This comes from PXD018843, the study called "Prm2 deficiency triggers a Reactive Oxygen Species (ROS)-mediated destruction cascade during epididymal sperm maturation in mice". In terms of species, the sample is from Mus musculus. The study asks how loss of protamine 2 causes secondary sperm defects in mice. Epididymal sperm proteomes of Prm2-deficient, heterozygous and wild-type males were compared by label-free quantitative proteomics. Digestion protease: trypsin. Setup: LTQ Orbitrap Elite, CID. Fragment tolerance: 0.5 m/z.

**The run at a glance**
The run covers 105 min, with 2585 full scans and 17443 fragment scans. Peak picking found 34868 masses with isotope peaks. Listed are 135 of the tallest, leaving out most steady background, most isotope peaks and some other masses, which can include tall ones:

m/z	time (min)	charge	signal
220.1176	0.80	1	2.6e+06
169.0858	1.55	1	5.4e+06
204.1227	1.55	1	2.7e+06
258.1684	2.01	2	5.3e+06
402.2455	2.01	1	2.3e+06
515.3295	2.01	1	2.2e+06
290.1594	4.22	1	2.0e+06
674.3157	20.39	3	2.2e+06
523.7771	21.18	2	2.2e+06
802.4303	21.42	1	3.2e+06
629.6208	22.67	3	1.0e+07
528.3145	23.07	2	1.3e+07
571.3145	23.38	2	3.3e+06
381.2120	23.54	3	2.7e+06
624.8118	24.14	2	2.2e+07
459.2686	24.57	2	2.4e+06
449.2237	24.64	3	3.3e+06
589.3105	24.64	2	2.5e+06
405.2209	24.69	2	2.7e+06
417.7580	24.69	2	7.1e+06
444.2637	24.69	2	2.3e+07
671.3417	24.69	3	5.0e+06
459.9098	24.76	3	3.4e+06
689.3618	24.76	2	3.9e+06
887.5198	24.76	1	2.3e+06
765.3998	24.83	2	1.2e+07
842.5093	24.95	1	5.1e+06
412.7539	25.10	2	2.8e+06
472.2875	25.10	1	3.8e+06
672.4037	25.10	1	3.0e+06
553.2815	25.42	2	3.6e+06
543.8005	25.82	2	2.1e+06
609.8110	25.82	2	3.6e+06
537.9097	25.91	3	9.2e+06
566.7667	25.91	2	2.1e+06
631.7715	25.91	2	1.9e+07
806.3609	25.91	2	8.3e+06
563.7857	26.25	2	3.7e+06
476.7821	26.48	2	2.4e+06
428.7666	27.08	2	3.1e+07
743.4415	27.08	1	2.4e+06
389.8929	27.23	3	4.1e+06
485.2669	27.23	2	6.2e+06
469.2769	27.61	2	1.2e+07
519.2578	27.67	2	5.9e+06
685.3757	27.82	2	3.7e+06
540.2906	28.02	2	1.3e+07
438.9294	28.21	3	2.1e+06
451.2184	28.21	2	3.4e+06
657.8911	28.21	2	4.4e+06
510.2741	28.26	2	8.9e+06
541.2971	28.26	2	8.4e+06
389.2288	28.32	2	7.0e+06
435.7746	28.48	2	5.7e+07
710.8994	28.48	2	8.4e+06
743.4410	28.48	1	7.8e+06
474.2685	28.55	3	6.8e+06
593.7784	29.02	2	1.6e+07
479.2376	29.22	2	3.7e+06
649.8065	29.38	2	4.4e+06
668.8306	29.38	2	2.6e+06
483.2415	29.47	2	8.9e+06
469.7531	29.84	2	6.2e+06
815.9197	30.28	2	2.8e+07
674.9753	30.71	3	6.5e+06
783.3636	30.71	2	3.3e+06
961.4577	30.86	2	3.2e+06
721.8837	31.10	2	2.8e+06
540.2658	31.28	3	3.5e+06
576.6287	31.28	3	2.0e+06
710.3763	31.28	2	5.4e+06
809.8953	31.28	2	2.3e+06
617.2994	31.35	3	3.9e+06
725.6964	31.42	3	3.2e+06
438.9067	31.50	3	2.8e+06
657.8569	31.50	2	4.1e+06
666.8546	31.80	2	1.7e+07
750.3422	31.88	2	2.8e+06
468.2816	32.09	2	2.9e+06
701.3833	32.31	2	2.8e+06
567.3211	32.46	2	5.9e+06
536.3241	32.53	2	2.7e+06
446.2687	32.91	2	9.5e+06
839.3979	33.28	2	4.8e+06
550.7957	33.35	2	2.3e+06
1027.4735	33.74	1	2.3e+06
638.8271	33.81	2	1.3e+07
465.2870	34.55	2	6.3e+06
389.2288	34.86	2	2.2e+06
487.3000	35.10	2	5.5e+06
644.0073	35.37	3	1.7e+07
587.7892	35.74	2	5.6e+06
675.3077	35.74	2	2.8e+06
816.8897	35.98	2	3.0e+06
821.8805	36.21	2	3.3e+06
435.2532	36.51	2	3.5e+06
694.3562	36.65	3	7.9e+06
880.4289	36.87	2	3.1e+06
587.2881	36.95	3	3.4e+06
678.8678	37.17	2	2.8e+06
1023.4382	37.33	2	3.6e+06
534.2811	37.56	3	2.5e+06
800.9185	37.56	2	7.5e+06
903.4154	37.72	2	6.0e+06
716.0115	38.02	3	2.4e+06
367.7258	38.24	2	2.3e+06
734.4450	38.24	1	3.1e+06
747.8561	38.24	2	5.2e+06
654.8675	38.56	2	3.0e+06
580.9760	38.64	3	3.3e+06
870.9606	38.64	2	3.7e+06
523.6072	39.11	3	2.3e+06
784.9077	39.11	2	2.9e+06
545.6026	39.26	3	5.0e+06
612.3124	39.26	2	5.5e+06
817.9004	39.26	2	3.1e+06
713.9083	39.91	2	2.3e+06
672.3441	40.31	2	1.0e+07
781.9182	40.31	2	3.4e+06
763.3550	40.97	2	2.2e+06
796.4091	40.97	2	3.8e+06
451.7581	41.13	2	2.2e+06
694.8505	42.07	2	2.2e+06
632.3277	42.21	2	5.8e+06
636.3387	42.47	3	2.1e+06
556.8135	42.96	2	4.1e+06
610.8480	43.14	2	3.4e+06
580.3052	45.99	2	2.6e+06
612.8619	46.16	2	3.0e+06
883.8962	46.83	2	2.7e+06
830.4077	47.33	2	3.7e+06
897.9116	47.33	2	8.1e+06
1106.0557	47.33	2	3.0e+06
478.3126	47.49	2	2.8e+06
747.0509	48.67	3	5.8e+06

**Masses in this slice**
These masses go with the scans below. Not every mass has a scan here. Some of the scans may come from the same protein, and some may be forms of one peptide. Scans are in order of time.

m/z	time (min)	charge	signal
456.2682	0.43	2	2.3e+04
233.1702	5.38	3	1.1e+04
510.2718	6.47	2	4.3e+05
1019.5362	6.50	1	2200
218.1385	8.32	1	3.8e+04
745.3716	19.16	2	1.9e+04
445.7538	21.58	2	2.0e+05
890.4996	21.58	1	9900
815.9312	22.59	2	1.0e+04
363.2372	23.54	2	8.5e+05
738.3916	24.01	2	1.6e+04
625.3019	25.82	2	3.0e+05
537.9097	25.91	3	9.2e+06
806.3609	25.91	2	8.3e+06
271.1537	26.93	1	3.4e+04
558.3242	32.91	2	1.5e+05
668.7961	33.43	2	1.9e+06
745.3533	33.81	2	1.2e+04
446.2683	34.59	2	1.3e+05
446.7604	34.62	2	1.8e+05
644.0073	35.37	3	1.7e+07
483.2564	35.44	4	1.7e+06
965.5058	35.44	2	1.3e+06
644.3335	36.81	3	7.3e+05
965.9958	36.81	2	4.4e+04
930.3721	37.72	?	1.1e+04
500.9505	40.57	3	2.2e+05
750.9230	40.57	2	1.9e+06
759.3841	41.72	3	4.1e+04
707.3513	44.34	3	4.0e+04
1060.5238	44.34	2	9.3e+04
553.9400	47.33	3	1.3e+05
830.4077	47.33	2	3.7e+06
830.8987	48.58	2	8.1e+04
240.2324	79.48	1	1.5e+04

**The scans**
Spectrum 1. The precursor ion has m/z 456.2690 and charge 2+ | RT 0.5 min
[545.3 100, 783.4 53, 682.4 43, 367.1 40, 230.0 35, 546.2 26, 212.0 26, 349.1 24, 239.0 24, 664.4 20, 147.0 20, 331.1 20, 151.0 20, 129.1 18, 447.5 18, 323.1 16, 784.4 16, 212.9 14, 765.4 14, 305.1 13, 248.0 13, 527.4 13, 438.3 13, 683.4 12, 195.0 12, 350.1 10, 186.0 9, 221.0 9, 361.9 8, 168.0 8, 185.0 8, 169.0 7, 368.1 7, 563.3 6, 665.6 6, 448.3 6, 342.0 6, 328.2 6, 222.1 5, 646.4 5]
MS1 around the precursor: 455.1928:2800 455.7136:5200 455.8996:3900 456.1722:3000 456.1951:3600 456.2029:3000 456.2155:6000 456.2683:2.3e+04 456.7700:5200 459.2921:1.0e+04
Match: KTHPVTTK (prob. 99%)
Assigned peaks:
- y1-H2O, 129.1
- y1, 147.0
- b2-H2O, 212.0
- b2, 230.0
- y2, 248.0
- y3-H2O, 331.1
- y3 or b3-H2O, 349.1
- b3, 367.1
- b3 iso1, 368.1
- precursor-H2O 2+, 447.5
- y5, 545.3
- b5, 563.3
- b6-H2O, 646.4
- b6, 664.4
- y6, 682.4
- y6 iso1, 683.4
- b7, 765.4
- y7, 783.4
- y7 iso1, 784.4

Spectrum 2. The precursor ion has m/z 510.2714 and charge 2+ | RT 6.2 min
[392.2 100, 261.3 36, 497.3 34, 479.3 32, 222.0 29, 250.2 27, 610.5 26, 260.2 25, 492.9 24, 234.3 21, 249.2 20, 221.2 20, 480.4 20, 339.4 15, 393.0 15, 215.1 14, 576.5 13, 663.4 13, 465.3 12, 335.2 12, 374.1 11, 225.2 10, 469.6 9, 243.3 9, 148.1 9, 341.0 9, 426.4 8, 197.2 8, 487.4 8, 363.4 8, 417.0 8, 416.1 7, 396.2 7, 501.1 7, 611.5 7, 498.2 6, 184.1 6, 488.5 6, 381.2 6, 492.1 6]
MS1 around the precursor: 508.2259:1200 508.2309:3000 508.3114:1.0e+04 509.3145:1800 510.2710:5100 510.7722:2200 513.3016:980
Match: ELNSAIGTSK (prob. 99%)
Assigned peaks:
- a2, 215.1
- b2-H2O, 225.2
- y2, 234.3
- b2, 243.3
- y3, 335.2
- b3-H2O, 339.4
- y4, 392.2
- y4 iso1, 393.0
- a4, 416.1
- b4-H2O, 426.4
- y5-H2O or a5, 487.4
- b5-H2O, 497.3
- y6, 576.5
- b6-H2O, 610.5
- y7, 663.4

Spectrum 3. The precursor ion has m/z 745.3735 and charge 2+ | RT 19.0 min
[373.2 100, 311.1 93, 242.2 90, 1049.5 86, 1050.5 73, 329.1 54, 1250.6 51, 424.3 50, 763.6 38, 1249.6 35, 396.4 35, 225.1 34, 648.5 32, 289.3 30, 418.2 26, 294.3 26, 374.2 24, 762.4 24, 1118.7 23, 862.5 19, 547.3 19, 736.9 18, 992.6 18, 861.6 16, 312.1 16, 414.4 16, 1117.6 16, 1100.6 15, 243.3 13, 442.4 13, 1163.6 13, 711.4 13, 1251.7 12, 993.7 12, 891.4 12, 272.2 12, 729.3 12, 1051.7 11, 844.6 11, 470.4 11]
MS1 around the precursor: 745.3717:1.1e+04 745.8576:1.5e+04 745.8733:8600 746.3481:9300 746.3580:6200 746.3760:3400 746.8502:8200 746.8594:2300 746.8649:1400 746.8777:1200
Match: LSQIGVENTEENR at M+1 (prob. 40%) or ELN(deam)SAIGTSKDPEK (prob. 20%)
More than one peptide fits the precursor and some of the fragments.
Assigned peaks (best match):
- y2-NH3, 272.2
- y2, 289.3
- b3-H2O, 311.1
- b3, 329.1
- y3, 418.2
- b4-H2O, 424.3
- b4, 442.4
- y4, 547.3
- y5, 648.5
- y6, 762.4
- y7, 891.4

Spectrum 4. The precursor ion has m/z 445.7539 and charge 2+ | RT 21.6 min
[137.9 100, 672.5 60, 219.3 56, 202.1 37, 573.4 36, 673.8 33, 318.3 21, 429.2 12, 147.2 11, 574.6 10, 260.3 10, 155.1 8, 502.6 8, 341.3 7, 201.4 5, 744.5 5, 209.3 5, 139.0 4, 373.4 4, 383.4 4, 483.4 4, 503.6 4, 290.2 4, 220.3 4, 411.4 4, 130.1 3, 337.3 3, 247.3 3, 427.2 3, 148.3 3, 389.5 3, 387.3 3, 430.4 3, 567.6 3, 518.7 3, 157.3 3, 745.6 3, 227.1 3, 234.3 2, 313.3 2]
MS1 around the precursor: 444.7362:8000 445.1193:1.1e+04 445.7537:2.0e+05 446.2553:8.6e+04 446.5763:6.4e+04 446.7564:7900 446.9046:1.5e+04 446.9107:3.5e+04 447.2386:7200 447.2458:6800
Match: AM(ox)VAEIIK (prob. 99%)
Assigned peaks:
- y1-NH3, 130.1
- y1, 147.2
- b2, 219.3
- y2, 260.3
- a3, 290.2
- b3, 318.3
- y3, 373.4
- y4, 502.6
- y5, 573.4
- y5 iso1, 574.6
- y6, 672.5
- b7, 744.5
- b7 iso1, 745.6

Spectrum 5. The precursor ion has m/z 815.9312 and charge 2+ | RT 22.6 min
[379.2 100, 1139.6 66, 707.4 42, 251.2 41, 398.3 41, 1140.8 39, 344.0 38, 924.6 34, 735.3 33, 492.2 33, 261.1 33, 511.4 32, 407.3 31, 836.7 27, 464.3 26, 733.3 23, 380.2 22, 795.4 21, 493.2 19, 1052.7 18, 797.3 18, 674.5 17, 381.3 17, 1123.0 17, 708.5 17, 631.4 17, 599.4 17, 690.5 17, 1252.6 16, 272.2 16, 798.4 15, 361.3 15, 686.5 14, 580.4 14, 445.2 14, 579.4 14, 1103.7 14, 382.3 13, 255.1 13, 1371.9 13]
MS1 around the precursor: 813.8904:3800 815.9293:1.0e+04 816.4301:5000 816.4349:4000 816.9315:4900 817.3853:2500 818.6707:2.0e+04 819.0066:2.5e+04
Match: IQHISSEEPVLHNK (prob. 99%)
Assigned peaks:
- y2, 261.1
- b3-H2O, 361.3
- b3, 379.2
- y3, 398.3
- a4, 464.3
- b4, 492.2
- y4, 511.4
- b5, 579.4
- y6-NH3, 690.5
- y6, 707.4
- y6 iso1, 708.5
- b7, 795.4
- y7, 836.7
- b8, 924.6
- y9, 1052.7
- y10, 1139.6
- y10 iso1, 1140.8
- y11, 1252.6

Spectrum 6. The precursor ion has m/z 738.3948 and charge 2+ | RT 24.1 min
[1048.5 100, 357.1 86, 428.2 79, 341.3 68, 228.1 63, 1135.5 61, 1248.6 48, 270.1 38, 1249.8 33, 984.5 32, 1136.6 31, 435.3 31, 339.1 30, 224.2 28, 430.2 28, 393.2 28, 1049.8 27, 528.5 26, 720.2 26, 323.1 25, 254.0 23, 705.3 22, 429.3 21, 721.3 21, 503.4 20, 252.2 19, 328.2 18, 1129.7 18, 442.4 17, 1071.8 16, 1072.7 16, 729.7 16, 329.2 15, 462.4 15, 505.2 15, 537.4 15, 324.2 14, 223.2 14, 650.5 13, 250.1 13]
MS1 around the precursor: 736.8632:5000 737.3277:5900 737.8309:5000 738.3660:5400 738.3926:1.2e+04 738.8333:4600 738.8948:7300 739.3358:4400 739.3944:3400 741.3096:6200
Match: VKLSPTEEAQM(ox)VK (prob. 99%)
Assigned peaks:
- b2, 228.1
- b3-H2O, 323.1
- b3, 341.3
- y3, 393.2
- b4, 428.2
- b4 iso1, 429.3
- y6, 721.3
- precursor-H2O 2+, 729.7
- y9, 1048.5
- y10, 1135.5
- y10 iso1, 1136.6
- y11, 1248.6
- y11 iso1, 1249.8

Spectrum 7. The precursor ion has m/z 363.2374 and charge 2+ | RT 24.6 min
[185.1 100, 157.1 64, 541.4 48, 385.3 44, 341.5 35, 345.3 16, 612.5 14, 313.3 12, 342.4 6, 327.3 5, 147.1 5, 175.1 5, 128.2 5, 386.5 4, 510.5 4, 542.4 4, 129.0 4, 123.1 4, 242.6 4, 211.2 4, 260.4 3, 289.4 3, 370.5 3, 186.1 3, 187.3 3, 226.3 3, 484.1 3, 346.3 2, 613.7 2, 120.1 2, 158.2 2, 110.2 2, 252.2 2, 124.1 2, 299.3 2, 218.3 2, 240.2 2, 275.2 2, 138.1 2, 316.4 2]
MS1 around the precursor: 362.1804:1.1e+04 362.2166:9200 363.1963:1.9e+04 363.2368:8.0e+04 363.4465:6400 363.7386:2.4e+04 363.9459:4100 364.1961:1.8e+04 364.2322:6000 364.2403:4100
Match: IAGVPLR (prob. 98%)
Assigned peaks:
- a2 or y1-H2O, 157.1
- y1, 175.1
- b2, 185.1
- a4, 313.3
- b4, 341.5
- y3, 385.3
- y5, 541.4
- y5 iso1, 542.4
- y6, 612.5
- y6 iso1, 613.7

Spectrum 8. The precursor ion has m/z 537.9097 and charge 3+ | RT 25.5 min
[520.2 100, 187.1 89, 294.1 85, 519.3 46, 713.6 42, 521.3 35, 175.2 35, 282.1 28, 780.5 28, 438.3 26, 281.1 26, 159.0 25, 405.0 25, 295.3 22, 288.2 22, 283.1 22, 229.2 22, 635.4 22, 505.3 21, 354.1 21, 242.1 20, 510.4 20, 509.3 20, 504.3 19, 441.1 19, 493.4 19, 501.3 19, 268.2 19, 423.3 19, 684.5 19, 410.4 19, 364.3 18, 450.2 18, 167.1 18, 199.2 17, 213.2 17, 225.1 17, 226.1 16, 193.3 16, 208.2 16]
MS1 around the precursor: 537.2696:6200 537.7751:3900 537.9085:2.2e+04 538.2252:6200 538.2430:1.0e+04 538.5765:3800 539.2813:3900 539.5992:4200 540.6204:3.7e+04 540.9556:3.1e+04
Match: GETM(ox)DLQHGSVFM(ox)K (prob. 90%)
Assigned peaks:
- a2, 159.0
- b2, 187.1
- b3, 288.2
- y2, 294.1
- y3, 441.1
- b9 2+, 493.4
- y13 3+, 519.3
- y6, 684.5
- y12 2+, 713.6

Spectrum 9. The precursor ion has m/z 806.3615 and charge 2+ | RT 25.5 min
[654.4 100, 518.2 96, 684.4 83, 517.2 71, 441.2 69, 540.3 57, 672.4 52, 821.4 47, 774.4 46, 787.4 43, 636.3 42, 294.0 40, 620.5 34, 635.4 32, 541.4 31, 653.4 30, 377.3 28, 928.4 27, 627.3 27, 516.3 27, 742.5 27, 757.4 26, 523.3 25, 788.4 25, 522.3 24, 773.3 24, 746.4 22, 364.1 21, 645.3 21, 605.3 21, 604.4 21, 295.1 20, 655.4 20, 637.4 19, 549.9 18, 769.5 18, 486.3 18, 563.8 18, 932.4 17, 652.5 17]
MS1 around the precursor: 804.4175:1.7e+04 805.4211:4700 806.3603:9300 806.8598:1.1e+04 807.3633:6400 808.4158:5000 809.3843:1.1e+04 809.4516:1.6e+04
Match: GETM(ox)DLQHGSVFM(ox)K (prob. 99%)
Assigned peaks:
- y3, 441.2
- y4-H2O or a5, 522.3
- y4-NH3, 523.3
- y4, 540.3
- y5, 627.3
- b6-H2O, 645.3
- y6, 684.4
- b7-H2O, 773.3
- y7, 821.4
- b8, 928.4
- y8-NH3, 932.4

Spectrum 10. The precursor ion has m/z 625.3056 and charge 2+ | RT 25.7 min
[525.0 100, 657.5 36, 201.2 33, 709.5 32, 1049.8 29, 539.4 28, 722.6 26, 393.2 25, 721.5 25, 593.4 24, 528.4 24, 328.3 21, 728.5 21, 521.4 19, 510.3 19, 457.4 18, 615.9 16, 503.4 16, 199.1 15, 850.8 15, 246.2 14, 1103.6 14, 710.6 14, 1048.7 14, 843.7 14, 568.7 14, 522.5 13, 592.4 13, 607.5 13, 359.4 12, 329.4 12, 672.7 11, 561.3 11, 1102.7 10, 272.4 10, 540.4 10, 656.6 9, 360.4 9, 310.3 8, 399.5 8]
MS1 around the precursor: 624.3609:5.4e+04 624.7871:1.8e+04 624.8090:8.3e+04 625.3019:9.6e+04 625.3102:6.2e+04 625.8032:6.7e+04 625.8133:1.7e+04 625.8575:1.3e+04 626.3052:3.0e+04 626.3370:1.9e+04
Match: LSPTEEAQM(ox)VK at M+1 (prob. 45%) or LSPTEEAQ(deam)M(ox)VK (prob. 40%)
Deamidation and a 13C precursor both add about 1 Da.
Assigned peaks (best match):
- b2, 201.2
- y2, 246.2
- y3, 393.2
- b4, 399.5
- y4-H2O, 503.4
- b5-H2O, 510.3
- y4, 521.4
- y9 2+, 525.0
- b5, 528.4
- y10 2+, 568.7
- y5, 592.4
- precursor-H2O 2+, 615.9
- b6, 657.5
- y6, 721.5
- b7, 728.5
- y7, 850.8
- y9, 1048.7
- b10, 1102.7

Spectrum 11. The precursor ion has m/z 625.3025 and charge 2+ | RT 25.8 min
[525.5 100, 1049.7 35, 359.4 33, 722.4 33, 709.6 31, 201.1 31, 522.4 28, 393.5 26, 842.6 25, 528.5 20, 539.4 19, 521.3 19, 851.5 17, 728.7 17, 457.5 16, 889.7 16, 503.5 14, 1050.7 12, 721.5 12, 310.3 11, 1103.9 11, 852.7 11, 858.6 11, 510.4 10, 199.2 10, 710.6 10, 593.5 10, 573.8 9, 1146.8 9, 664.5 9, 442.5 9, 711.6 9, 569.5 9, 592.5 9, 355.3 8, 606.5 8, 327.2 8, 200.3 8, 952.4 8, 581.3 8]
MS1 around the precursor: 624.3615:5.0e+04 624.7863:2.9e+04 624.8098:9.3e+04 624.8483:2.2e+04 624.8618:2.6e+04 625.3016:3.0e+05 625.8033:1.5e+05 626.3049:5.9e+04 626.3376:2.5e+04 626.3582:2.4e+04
Match: LSPTEEAQ(deam)M(ox)VK (prob. 95%)
Assigned peaks:
- b2, 201.1
- y3, 393.5
- b5-H2O, 510.4
- y4, 522.4
- y9 2+, 525.5
- b5, 528.5
- y5, 593.5
- y6, 722.4
- b7, 728.7
- y7, 851.5
- y7 iso1, 852.7
- y8, 952.4
- y9, 1049.7
- y9 iso1, 1050.7
- b10, 1103.9

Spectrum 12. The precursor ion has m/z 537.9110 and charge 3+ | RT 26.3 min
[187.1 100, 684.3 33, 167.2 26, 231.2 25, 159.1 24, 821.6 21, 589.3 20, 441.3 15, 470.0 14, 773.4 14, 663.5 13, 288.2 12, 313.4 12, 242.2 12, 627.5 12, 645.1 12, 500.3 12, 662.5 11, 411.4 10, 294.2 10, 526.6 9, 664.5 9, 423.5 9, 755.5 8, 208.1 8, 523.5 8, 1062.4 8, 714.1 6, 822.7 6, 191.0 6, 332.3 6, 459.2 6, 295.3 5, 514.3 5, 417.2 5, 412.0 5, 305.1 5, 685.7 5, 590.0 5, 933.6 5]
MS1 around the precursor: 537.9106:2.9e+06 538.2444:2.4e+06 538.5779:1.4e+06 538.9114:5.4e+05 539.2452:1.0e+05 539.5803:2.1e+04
Same neutral mass as scan 9, in a different charge state. Shared peaks include that scan's y3, y5, y6 and y7.
Match: GETM(ox)DLQHGSVFM(ox)K (prob. 99%)
Assigned peaks:
- a2, 159.1
- b2, 187.1
- b3, 288.2
- y2, 294.2
- b6 2+, 332.3
- y7 2+, 411.4
- b4-H2O, 417.2
- y3, 441.3
- y10 2+, 589.3
- y5, 627.5
- y6, 684.3
- b7-H2O, 773.4
- y7, 821.6
- y7 iso1, 822.7

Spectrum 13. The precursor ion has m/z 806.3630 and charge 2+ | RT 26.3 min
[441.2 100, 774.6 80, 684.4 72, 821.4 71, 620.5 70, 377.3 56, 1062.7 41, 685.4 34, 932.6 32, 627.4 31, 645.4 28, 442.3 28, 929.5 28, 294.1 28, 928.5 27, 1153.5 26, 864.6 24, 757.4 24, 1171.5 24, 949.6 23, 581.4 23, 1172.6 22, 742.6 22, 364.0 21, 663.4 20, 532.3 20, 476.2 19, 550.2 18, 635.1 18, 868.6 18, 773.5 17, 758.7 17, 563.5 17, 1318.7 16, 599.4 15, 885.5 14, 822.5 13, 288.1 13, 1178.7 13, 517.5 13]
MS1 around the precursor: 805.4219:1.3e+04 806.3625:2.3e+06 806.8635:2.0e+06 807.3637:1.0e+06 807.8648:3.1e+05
The same neutral mass as scan 12, in a different charge state and at about the same time. The peaks in common include scan 12's b3, y2, y3, y5, y6 and y7.
Match: GETM(ox)DLQHGSVFM(ox)K (prob. 99%)
Assigned peaks:
- b3, 288.1
- y2, 294.1
- y3, 441.2
- y3 iso1, 442.3
- b5-H2O, 532.3
- b5, 550.2
- y5, 627.4
- b6-H2O, 645.4
- b6, 663.4
- y6, 684.4
- y6 iso1, 685.4
- b7-H2O, 773.5
- y7, 821.4
- y7 iso1, 822.5
- b8, 928.5
- y8, 949.6
- y9, 1062.7
- b11-H2O, 1153.5
- b11, 1171.5
- b11 iso1, 1172.6
- b12, 1318.7

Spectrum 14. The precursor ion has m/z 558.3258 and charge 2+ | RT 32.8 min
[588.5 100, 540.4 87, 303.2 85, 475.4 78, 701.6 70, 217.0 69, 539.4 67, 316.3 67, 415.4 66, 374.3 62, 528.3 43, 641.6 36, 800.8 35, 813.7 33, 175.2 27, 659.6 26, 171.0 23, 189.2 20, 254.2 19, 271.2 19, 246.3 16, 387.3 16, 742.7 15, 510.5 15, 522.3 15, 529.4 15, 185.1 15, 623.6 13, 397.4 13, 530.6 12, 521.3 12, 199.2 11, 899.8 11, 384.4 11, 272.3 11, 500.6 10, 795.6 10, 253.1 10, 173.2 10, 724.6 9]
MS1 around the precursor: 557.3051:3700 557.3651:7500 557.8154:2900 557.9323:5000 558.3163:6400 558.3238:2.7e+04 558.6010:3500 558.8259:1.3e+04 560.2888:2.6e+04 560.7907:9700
Match: SEVVIITAGAR (prob. 99%)
Assigned peaks:
- y1, 175.2
- a2, 189.2
- b2-H2O, 199.2
- b2, 217.0
- y2, 246.3
- y3, 303.2
- b3, 316.3
- y4, 374.3
- a4, 387.3
- b4-H2O, 397.4
- b4, 415.4
- y5, 475.4
- b5-H2O, 510.5
- b5, 528.3
- b5 iso1, 529.4
- y6, 588.5
- b6-H2O, 623.6
- b6, 641.6
- y7, 701.6
- b7-H2O, 724.6
- b7, 742.7
- b8-H2O, 795.6
- y8, 800.8
- b8, 813.7
- y9, 899.8

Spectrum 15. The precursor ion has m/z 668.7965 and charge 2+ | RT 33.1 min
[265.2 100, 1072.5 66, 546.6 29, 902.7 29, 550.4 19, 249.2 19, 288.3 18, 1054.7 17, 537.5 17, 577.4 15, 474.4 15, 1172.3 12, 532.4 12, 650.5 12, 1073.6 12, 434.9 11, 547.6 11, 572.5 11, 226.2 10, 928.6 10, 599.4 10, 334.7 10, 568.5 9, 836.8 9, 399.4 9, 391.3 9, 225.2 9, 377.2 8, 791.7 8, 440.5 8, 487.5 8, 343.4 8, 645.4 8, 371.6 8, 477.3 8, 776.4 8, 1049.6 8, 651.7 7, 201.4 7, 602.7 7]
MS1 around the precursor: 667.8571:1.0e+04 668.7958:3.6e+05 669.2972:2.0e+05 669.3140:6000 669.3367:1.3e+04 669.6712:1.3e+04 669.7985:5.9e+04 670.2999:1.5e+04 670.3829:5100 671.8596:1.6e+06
Compared with scan 9, the neutral mass is about 275.13 Da lighter. Recurring here: that scan's b8. Moved by the same mass: scan 9's y4 to 265.2 (y2 here), y7 to 546.6 (y5 here).
Match: GETM(ox)DLQHGSVF (prob. 98%)
Assigned peaks:
- y2, 265.2
- b3, 288.3
- y4-H2O, 391.3
- b5-H2O, 532.4
- y5, 546.6
- y5 iso1, 547.6
- b5, 550.4
- b6-H2O, 645.4
- b7, 791.7
- y8, 902.7
- b8, 928.6
- y9, 1049.6
- b10-H2O, 1054.7
- b10, 1072.5
- b10 iso1, 1073.6

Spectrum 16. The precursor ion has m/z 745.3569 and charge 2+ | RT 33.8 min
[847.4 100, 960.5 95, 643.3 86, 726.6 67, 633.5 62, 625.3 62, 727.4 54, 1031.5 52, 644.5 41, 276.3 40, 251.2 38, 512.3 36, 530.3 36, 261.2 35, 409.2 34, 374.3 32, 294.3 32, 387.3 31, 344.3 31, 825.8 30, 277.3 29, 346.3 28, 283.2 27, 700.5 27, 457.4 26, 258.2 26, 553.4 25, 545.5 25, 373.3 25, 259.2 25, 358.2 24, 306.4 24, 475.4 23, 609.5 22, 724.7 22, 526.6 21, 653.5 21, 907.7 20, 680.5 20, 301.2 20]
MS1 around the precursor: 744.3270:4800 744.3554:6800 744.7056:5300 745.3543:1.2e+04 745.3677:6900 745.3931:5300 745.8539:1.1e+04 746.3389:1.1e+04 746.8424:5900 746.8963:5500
Match: TDELALVDNNEEK (prob. 99%)
Assigned peaks:
- y2-H2O, 258.2
- y2, 276.3
- b3, 346.3
- b5-H2O, 512.3
- b5, 530.3
- b6-H2O, 625.3
- y5, 633.5
- b6, 643.3
- b6 iso1, 644.5
- y7, 847.4
- y8, 960.5
- y9, 1031.5

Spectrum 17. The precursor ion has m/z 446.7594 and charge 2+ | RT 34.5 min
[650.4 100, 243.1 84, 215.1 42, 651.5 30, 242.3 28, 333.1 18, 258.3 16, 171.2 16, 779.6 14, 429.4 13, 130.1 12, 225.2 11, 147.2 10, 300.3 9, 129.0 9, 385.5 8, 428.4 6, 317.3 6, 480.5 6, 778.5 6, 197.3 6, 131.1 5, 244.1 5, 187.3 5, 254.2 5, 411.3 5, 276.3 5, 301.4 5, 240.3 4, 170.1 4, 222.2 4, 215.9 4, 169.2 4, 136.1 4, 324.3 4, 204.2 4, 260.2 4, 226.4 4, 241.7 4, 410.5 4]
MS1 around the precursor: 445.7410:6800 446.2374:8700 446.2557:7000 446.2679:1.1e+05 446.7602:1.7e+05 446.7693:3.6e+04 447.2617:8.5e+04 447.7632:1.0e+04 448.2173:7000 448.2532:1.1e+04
Match: IQ(deam)GLYGIK (prob. 98%)
Assigned peaks:
- y1-H2O, 129.0
- y1-NH3, 130.1
- Imm-Y, 136.1
- y1, 147.2
- a2, 215.1
- b2-H2O, 225.2
- y2-H2O, 242.3
- b2, 243.1
- y2, 260.2
- b3, 300.3
- y3, 317.3
- y6, 650.4
- y6 iso1, 651.5
- y7, 779.6

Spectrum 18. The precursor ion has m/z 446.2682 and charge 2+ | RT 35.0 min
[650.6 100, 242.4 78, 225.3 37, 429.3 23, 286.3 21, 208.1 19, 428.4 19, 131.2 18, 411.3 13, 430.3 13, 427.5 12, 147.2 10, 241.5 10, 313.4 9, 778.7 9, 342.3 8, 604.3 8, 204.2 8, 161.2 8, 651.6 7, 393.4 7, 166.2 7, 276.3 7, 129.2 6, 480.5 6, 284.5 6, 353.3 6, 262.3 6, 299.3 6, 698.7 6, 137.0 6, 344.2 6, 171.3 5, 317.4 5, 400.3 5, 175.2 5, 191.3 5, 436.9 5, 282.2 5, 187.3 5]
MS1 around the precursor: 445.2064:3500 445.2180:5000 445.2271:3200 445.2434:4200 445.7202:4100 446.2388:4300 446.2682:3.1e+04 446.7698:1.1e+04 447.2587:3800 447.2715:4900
Against scan 17, this peptide measures about 0.98 Da lighter. Recurring here: that scan's y1, y3 and y6.
Match: IQGLYGIK (prob. 98%)
Assigned peaks:
- y1, 147.2
- b2-NH3, 225.3
- b2, 242.4
- y3, 317.4
- y4, 480.5
- y6, 650.6
- y6 iso1, 651.6
- y7, 778.7

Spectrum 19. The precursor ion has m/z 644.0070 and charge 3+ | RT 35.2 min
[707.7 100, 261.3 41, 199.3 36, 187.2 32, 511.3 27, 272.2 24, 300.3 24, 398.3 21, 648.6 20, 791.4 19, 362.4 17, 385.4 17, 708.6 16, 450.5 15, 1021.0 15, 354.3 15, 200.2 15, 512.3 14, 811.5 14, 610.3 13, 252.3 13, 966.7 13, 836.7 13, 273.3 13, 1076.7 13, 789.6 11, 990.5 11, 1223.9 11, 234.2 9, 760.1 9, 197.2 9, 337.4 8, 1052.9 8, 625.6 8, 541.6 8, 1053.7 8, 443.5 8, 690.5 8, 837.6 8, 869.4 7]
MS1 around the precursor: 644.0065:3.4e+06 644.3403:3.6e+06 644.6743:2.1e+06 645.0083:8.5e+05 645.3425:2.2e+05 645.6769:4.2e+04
Compared with scan 5, the neutral mass is about 299.15 Da heavier. Shared peaks include that scan's y2, y3, y4, y6 and y7. Moved by the same mass: that scan's b4 to 791.4 (b7 here), b8 to 1223.9 (b11 here).
Match: GELIQHISSEEPVLHNK (prob. 99%)
Assigned peaks:
- b2, 187.2
- y2, 261.3
- a3, 272.2
- b3, 300.3
- y6 2+, 354.3
- a4, 385.4
- y3, 398.3
- y4, 511.3
- b5, 541.6
- y5, 610.3
- y6-NH3, 690.5
- y6, 707.7
- y6 iso1, 708.6
- b7, 791.4
- y7, 836.7
- y7 iso1, 837.6
- b10-H2O, 1076.7
- b11, 1223.9

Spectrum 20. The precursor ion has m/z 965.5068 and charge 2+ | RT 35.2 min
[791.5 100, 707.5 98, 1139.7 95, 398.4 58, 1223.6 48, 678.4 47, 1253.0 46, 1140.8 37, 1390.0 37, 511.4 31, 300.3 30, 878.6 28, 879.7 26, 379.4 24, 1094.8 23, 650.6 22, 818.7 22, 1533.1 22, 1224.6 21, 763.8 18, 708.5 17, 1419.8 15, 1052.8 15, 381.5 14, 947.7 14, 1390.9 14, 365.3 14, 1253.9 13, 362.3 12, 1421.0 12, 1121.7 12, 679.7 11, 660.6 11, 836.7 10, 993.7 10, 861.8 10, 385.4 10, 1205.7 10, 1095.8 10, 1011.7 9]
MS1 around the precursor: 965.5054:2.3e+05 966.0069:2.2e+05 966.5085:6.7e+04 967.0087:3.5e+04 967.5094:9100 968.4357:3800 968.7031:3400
The same neutral mass as scan 19, at another charge and at about the same time. Shared peaks include that scan's b3, b7, b11, y3, y4, y6 and y7.
Match: GELIQHISSEEPVLHNK (prob. 99%)
Assigned peaks:
- b3, 300.3
- y3-NH3, 381.5
- a4, 385.4
- y3, 398.4
- y4, 511.4
- a6, 650.6
- b6-H2O, 660.6
- b6, 678.4
- y6, 707.5
- y6 iso1, 708.5
- a7, 763.8
- b7, 791.5
- y7-H2O, 818.7
- y7, 836.7
- b8, 878.6
- b9-H2O or y8-H2O, 947.7
- y9, 1052.8
- b10, 1094.8
- b10 iso1, 1095.8
- y10-H2O, 1121.7
- y10, 1139.7
- y10 iso1, 1140.8
- b11-H2O, 1205.7
- b11, 1223.6
- b11 iso1, 1224.6
- y11, 1253.0
- y11 iso1, 1253.9
- y12, 1390.0
- y12 iso1, 1390.9
- b13, 1419.8
- b14, 1533.1

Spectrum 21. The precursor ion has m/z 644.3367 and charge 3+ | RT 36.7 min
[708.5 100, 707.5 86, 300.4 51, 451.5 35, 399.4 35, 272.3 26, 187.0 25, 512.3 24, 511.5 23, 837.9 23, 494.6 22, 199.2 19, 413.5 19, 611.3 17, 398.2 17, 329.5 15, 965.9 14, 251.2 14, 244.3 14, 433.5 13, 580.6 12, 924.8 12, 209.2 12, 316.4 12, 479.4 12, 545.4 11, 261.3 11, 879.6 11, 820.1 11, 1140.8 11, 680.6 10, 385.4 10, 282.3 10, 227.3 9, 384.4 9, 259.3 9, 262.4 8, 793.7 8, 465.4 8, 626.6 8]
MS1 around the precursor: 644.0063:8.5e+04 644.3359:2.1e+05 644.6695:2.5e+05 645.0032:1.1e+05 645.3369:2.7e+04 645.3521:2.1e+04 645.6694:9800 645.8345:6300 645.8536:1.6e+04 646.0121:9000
Match: GELIQHISSEEPVLHN(deam)K (prob. 65%) or GELIQ(deam)HISSEEPVLHNK (prob. 15%)
Too few site-determining ions to place the modification firmly.
Assigned peaks (best match):
- y2-H2O, 244.3
- a3, 272.3
- b3-H2O, 282.3
- b3, 300.4
- a4, 385.4
- y3, 399.4
- b4, 413.5
- y4, 512.3
- y5, 611.3
- y6, 708.5
- b9, 965.9
- y10, 1140.8

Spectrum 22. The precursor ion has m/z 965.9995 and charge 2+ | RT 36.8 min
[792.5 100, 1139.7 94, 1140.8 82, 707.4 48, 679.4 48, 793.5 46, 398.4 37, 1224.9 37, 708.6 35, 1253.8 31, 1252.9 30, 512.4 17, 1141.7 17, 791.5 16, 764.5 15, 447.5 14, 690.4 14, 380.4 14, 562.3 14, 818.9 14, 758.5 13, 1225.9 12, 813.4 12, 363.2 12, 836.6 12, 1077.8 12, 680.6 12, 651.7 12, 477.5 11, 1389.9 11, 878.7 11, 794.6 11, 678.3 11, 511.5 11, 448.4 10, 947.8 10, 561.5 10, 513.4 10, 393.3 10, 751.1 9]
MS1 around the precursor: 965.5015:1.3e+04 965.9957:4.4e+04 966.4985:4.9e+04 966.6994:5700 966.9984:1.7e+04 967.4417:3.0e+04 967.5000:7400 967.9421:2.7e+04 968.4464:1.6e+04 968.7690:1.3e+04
Match: GELIQ(deam)HISSEEPVLHNK (prob. 45%)
Assigned peaks:
- y3-H2O, 380.4
- y3, 398.4
- y4, 511.5
- y10-H2O 2+, 561.5
- b6, 679.4
- b6 iso1, 680.6
- y6-NH3, 690.4
- y6, 707.4
- y13-H2O 2+, 751.1
- a7, 764.5
- b7, 792.5
- b7 iso1, 793.5
- y7, 836.6
- b10-H2O, 1077.8
- y10, 1139.7
- y10 iso1, 1140.8
- b11, 1224.9
- b11 iso1, 1225.9
- y11, 1252.9
- y12, 1389.9

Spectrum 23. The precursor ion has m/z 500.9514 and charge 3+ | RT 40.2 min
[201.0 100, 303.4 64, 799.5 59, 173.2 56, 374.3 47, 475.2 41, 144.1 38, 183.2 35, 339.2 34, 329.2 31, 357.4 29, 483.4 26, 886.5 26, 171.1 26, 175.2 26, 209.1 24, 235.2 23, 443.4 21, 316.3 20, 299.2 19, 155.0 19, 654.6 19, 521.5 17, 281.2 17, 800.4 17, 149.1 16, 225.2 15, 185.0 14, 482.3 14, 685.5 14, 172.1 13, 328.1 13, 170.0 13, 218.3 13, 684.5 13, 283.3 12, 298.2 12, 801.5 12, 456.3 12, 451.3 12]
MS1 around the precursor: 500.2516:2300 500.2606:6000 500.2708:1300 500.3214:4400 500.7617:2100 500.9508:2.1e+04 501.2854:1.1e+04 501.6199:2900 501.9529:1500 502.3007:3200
Relative to scan 14, the neutral mass is about 385.20 Da heavier. Shared peaks include that scan's y1, y3, y4 and y5.
Match: VTANSEVVIITAGAR (prob. 90%)
Assigned peaks:
- a2, 173.2
- y1, 175.2
- b2, 201.0
- y3, 303.4
- y4, 374.3
- y5, 475.2

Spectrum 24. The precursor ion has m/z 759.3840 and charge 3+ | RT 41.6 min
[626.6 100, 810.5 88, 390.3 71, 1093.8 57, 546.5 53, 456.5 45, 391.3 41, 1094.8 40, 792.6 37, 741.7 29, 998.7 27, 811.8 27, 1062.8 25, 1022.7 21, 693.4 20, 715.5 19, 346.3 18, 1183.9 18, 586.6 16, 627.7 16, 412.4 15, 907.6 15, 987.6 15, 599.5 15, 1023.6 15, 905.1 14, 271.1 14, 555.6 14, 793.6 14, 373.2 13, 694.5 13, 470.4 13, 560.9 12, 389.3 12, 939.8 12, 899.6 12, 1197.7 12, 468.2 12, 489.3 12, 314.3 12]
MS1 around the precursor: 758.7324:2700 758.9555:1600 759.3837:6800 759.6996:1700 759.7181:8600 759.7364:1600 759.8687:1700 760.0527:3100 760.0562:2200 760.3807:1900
Match: RVVVTAPSPDAPM(ox)FVM(ox)GVNEK (prob. 99%)
Assigned peaks:
- y3-NH3, 373.2
- y3, 390.3
- y8 2+, 470.4
- y4, 489.3
- y5, 546.5
- b5, 555.6
- b6, 626.6
- b6 iso1, 627.7
- y6, 693.4
- y7 or b15 2+, 792.6
- b8, 810.5
- b9, 907.6
- y8, 939.8
- b10, 1022.7
- b10 iso1, 1023.6
- b11, 1093.8
- b11 iso1, 1094.8
- y10, 1183.9

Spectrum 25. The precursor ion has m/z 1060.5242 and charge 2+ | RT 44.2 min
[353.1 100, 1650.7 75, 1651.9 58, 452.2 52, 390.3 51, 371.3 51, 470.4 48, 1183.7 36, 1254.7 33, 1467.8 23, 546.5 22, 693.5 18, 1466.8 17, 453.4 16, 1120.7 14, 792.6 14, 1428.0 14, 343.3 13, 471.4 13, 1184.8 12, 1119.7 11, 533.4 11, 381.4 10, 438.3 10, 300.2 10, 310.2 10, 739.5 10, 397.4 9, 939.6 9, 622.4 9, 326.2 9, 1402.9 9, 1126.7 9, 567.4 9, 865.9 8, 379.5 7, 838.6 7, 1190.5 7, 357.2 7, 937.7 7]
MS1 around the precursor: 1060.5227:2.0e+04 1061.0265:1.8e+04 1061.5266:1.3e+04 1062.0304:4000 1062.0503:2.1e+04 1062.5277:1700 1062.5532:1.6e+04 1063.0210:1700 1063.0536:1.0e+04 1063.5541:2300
Relative to scan 24, the neutral mass is about 156.10 Da lighter. The peaks in common include scan 24's y3, y5, y6, y8 and y10. Shifted by that mass: that scan's b6 to 470.4 (b5 here), b11 to 937.7 (b10 here).
Match: VVVTAPSPDAPM(ox)FVM(ox)GVNEK (prob. 99%)
Assigned peaks:
- a4, 371.3
- b4-H2O, 381.4
- y3, 390.3
- b5, 470.4
- y5, 546.5
- b6, 567.4
- y6, 693.5
- y7, 792.6
- a9, 838.6
- b10, 937.7
- y8, 939.6
- y10, 1183.7
- y10 iso1, 1184.8
- y11, 1254.7
- b14, 1428.0
- y13, 1466.8
- y15, 1650.7
- y15 iso1, 1651.9

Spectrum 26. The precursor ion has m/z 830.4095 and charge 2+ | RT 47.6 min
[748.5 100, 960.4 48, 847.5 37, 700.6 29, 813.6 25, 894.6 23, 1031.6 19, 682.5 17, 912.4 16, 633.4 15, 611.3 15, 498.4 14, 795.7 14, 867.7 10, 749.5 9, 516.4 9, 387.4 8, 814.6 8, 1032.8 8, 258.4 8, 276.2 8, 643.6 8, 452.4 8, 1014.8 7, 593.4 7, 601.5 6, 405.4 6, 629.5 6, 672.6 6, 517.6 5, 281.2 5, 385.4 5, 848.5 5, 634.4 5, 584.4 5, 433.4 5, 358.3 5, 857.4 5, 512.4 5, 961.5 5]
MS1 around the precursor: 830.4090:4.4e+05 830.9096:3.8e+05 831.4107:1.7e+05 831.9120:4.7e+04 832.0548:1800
Relative to scan 16, the neutral mass is about 170.11 Da heavier. Recurring here: that scan's y2, y5, y7, y8 and y9. Shifted by that mass: that scan's b3 to 516.4 (b5 here), b5 to 700.6 (b7 here), b6 to 813.6 (b8 here).
Match: GLTDELALVDNNEEK (prob. 99%)
Assigned peaks:
- y2, 276.2
- b4, 387.4
- y3, 405.4
- b5-H2O, 498.4
- b5, 516.4
- a6, 601.5
- b6-H2O, 611.3
- b6, 629.5
- y5, 633.4
- y5 iso1, 634.4
- a7, 672.6
- b7-H2O, 682.5
- b7, 700.6
- y6, 748.5
- y6 iso1, 749.5
- b8-H2O, 795.7
- b8, 813.6
- b8 iso1, 814.6
- y7, 847.5
- y7 iso1, 848.5
- b9-H2O, 894.6
- y8, 960.4
- y8 iso1, 961.5
- y9, 1031.6
- y9 iso1, 1032.8

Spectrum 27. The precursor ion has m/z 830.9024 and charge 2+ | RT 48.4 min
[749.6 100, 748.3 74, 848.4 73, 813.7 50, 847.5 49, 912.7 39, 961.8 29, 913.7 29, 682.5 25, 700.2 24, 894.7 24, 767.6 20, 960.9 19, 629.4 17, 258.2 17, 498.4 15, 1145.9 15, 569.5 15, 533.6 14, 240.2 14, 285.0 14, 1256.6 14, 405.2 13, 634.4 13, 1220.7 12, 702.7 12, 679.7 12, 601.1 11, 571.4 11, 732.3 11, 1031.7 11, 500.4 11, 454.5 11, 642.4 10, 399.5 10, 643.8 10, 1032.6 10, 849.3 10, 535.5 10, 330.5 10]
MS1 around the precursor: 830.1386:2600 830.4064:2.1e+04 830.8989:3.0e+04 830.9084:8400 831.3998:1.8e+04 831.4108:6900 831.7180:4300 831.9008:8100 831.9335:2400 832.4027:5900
Against scan 26, the neutral mass is about 0.99 Da heavier. Shared peaks include scan 26's b6, b8 and y3.
Match: GLTDELALVDNN(deam)EEK (prob. 90%) or GLTDELALVDN(deam)NEEK (prob. 10%)
Too few site-determining ions to place the modification firmly.
Assigned peaks (best match):
- y2-H2O, 258.2
- y3, 405.2
- b5-H2O, 498.4
- b6, 629.4
- y5, 634.4
- b7-H2O, 682.5
- y6-NH3, 732.3
- y6, 749.6
- b8, 813.7
- y7, 848.4
- y7 iso1, 849.3
- b9-H2O, 894.7
- b9, 912.7
- b9 iso1, 913.7
- y8, 961.8
- y10, 1145.9
- b12, 1256.6

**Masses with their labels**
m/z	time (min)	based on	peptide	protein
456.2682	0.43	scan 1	KTHPVTTK	Ldhal6b
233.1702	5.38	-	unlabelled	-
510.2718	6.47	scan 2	ELNSAIGTSK	Ldhal6b
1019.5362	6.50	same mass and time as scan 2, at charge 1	ELNSAIGTSK	Ldhal6b
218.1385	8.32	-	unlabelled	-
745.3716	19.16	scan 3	LSQIGVENTEENR at M+1 (only a guess)	-
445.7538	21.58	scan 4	AM(ox)VAEIIK	Ldhal6b
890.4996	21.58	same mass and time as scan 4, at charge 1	AM(ox)VAEIIK	Ldhal6b
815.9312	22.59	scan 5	IQHISSEEPVLHNK	Ldhal6b
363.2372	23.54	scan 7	IAGVPLR	Ldhal6b
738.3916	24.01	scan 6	VKLSPTEEAQM(ox)VK	Ldhal6b
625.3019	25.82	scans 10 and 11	LSPTEEAQ(deam)M(ox)VK	Ldhal6b
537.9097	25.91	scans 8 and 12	GETM(ox)DLQHGSVFM(ox)K	Ldhal6b
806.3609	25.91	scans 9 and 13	GETM(ox)DLQHGSVFM(ox)K	Ldhal6b
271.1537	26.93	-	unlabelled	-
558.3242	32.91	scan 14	SEVVIITAGAR	Ldhal6b
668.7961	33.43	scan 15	GETM(ox)DLQHGSVF	Ldhal6b
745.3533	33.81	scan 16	TDELALVDNNEEK	Ldhal6b
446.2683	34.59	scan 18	IQGLYGIK	Ldhal6b
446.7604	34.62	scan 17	IQ(deam)GLYGIK	Ldhal6b
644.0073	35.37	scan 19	GELIQHISSEEPVLHNK	Ldhal6b
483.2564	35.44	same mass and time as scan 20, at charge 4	GELIQHISSEEPVLHNK	Ldhal6b
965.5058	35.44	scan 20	GELIQHISSEEPVLHNK	Ldhal6b
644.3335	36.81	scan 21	GELIQHISSEEPVLHN(deam)K (uncertain)	Ldhal6b, if the peptide is right
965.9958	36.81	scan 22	GELIQ(deam)HISSEEPVLHNK (only a guess)	Ldhal6b, if the peptide is right
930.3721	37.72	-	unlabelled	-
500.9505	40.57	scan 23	VTANSEVVIITAGAR	Ldhal6b
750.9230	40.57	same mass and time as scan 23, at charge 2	VTANSEVVIITAGAR	Ldhal6b
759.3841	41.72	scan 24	RVVVTAPSPDAPM(ox)FVM(ox)GVNEK	Gapdhs
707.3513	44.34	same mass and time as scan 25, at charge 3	VVVTAPSPDAPM(ox)FVM(ox)GVNEK	Gapdhs
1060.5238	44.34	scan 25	VVVTAPSPDAPM(ox)FVM(ox)GVNEK	Gapdhs
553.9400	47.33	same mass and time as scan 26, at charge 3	GLTDELALVDNNEEK	Ldhal6b
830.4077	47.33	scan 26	GLTDELALVDNNEEK	Ldhal6b
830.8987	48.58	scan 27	GLTDELALVDNN(deam)EEK (site uncertain)	Ldhal6b
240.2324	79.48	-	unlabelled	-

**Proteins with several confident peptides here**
- Scans 1, 2, 4, 5, 6, 7, 8, 9, 10, 11, 12, 13, 14, 15, 16, 17, 18, 19, 20, 23, 26 and 27: 15 peptides of L-lactate dehydrogenase (Ldhal6b, Q8BVP2). These scans cover residues 56-72, 93-107, 110-123, 135-149, 169-176, 256-272, 319-334 and 356-368 of its 382 residues. Scans 21 and 22 may belong here too.
- Scans 24 and 25: 2 peptides of Glyceraldehyde-3-phosphate dehydrogenase, testis-specific (Gapdhs, Q64467). These scans cover residues 221-241 of its 440 residues.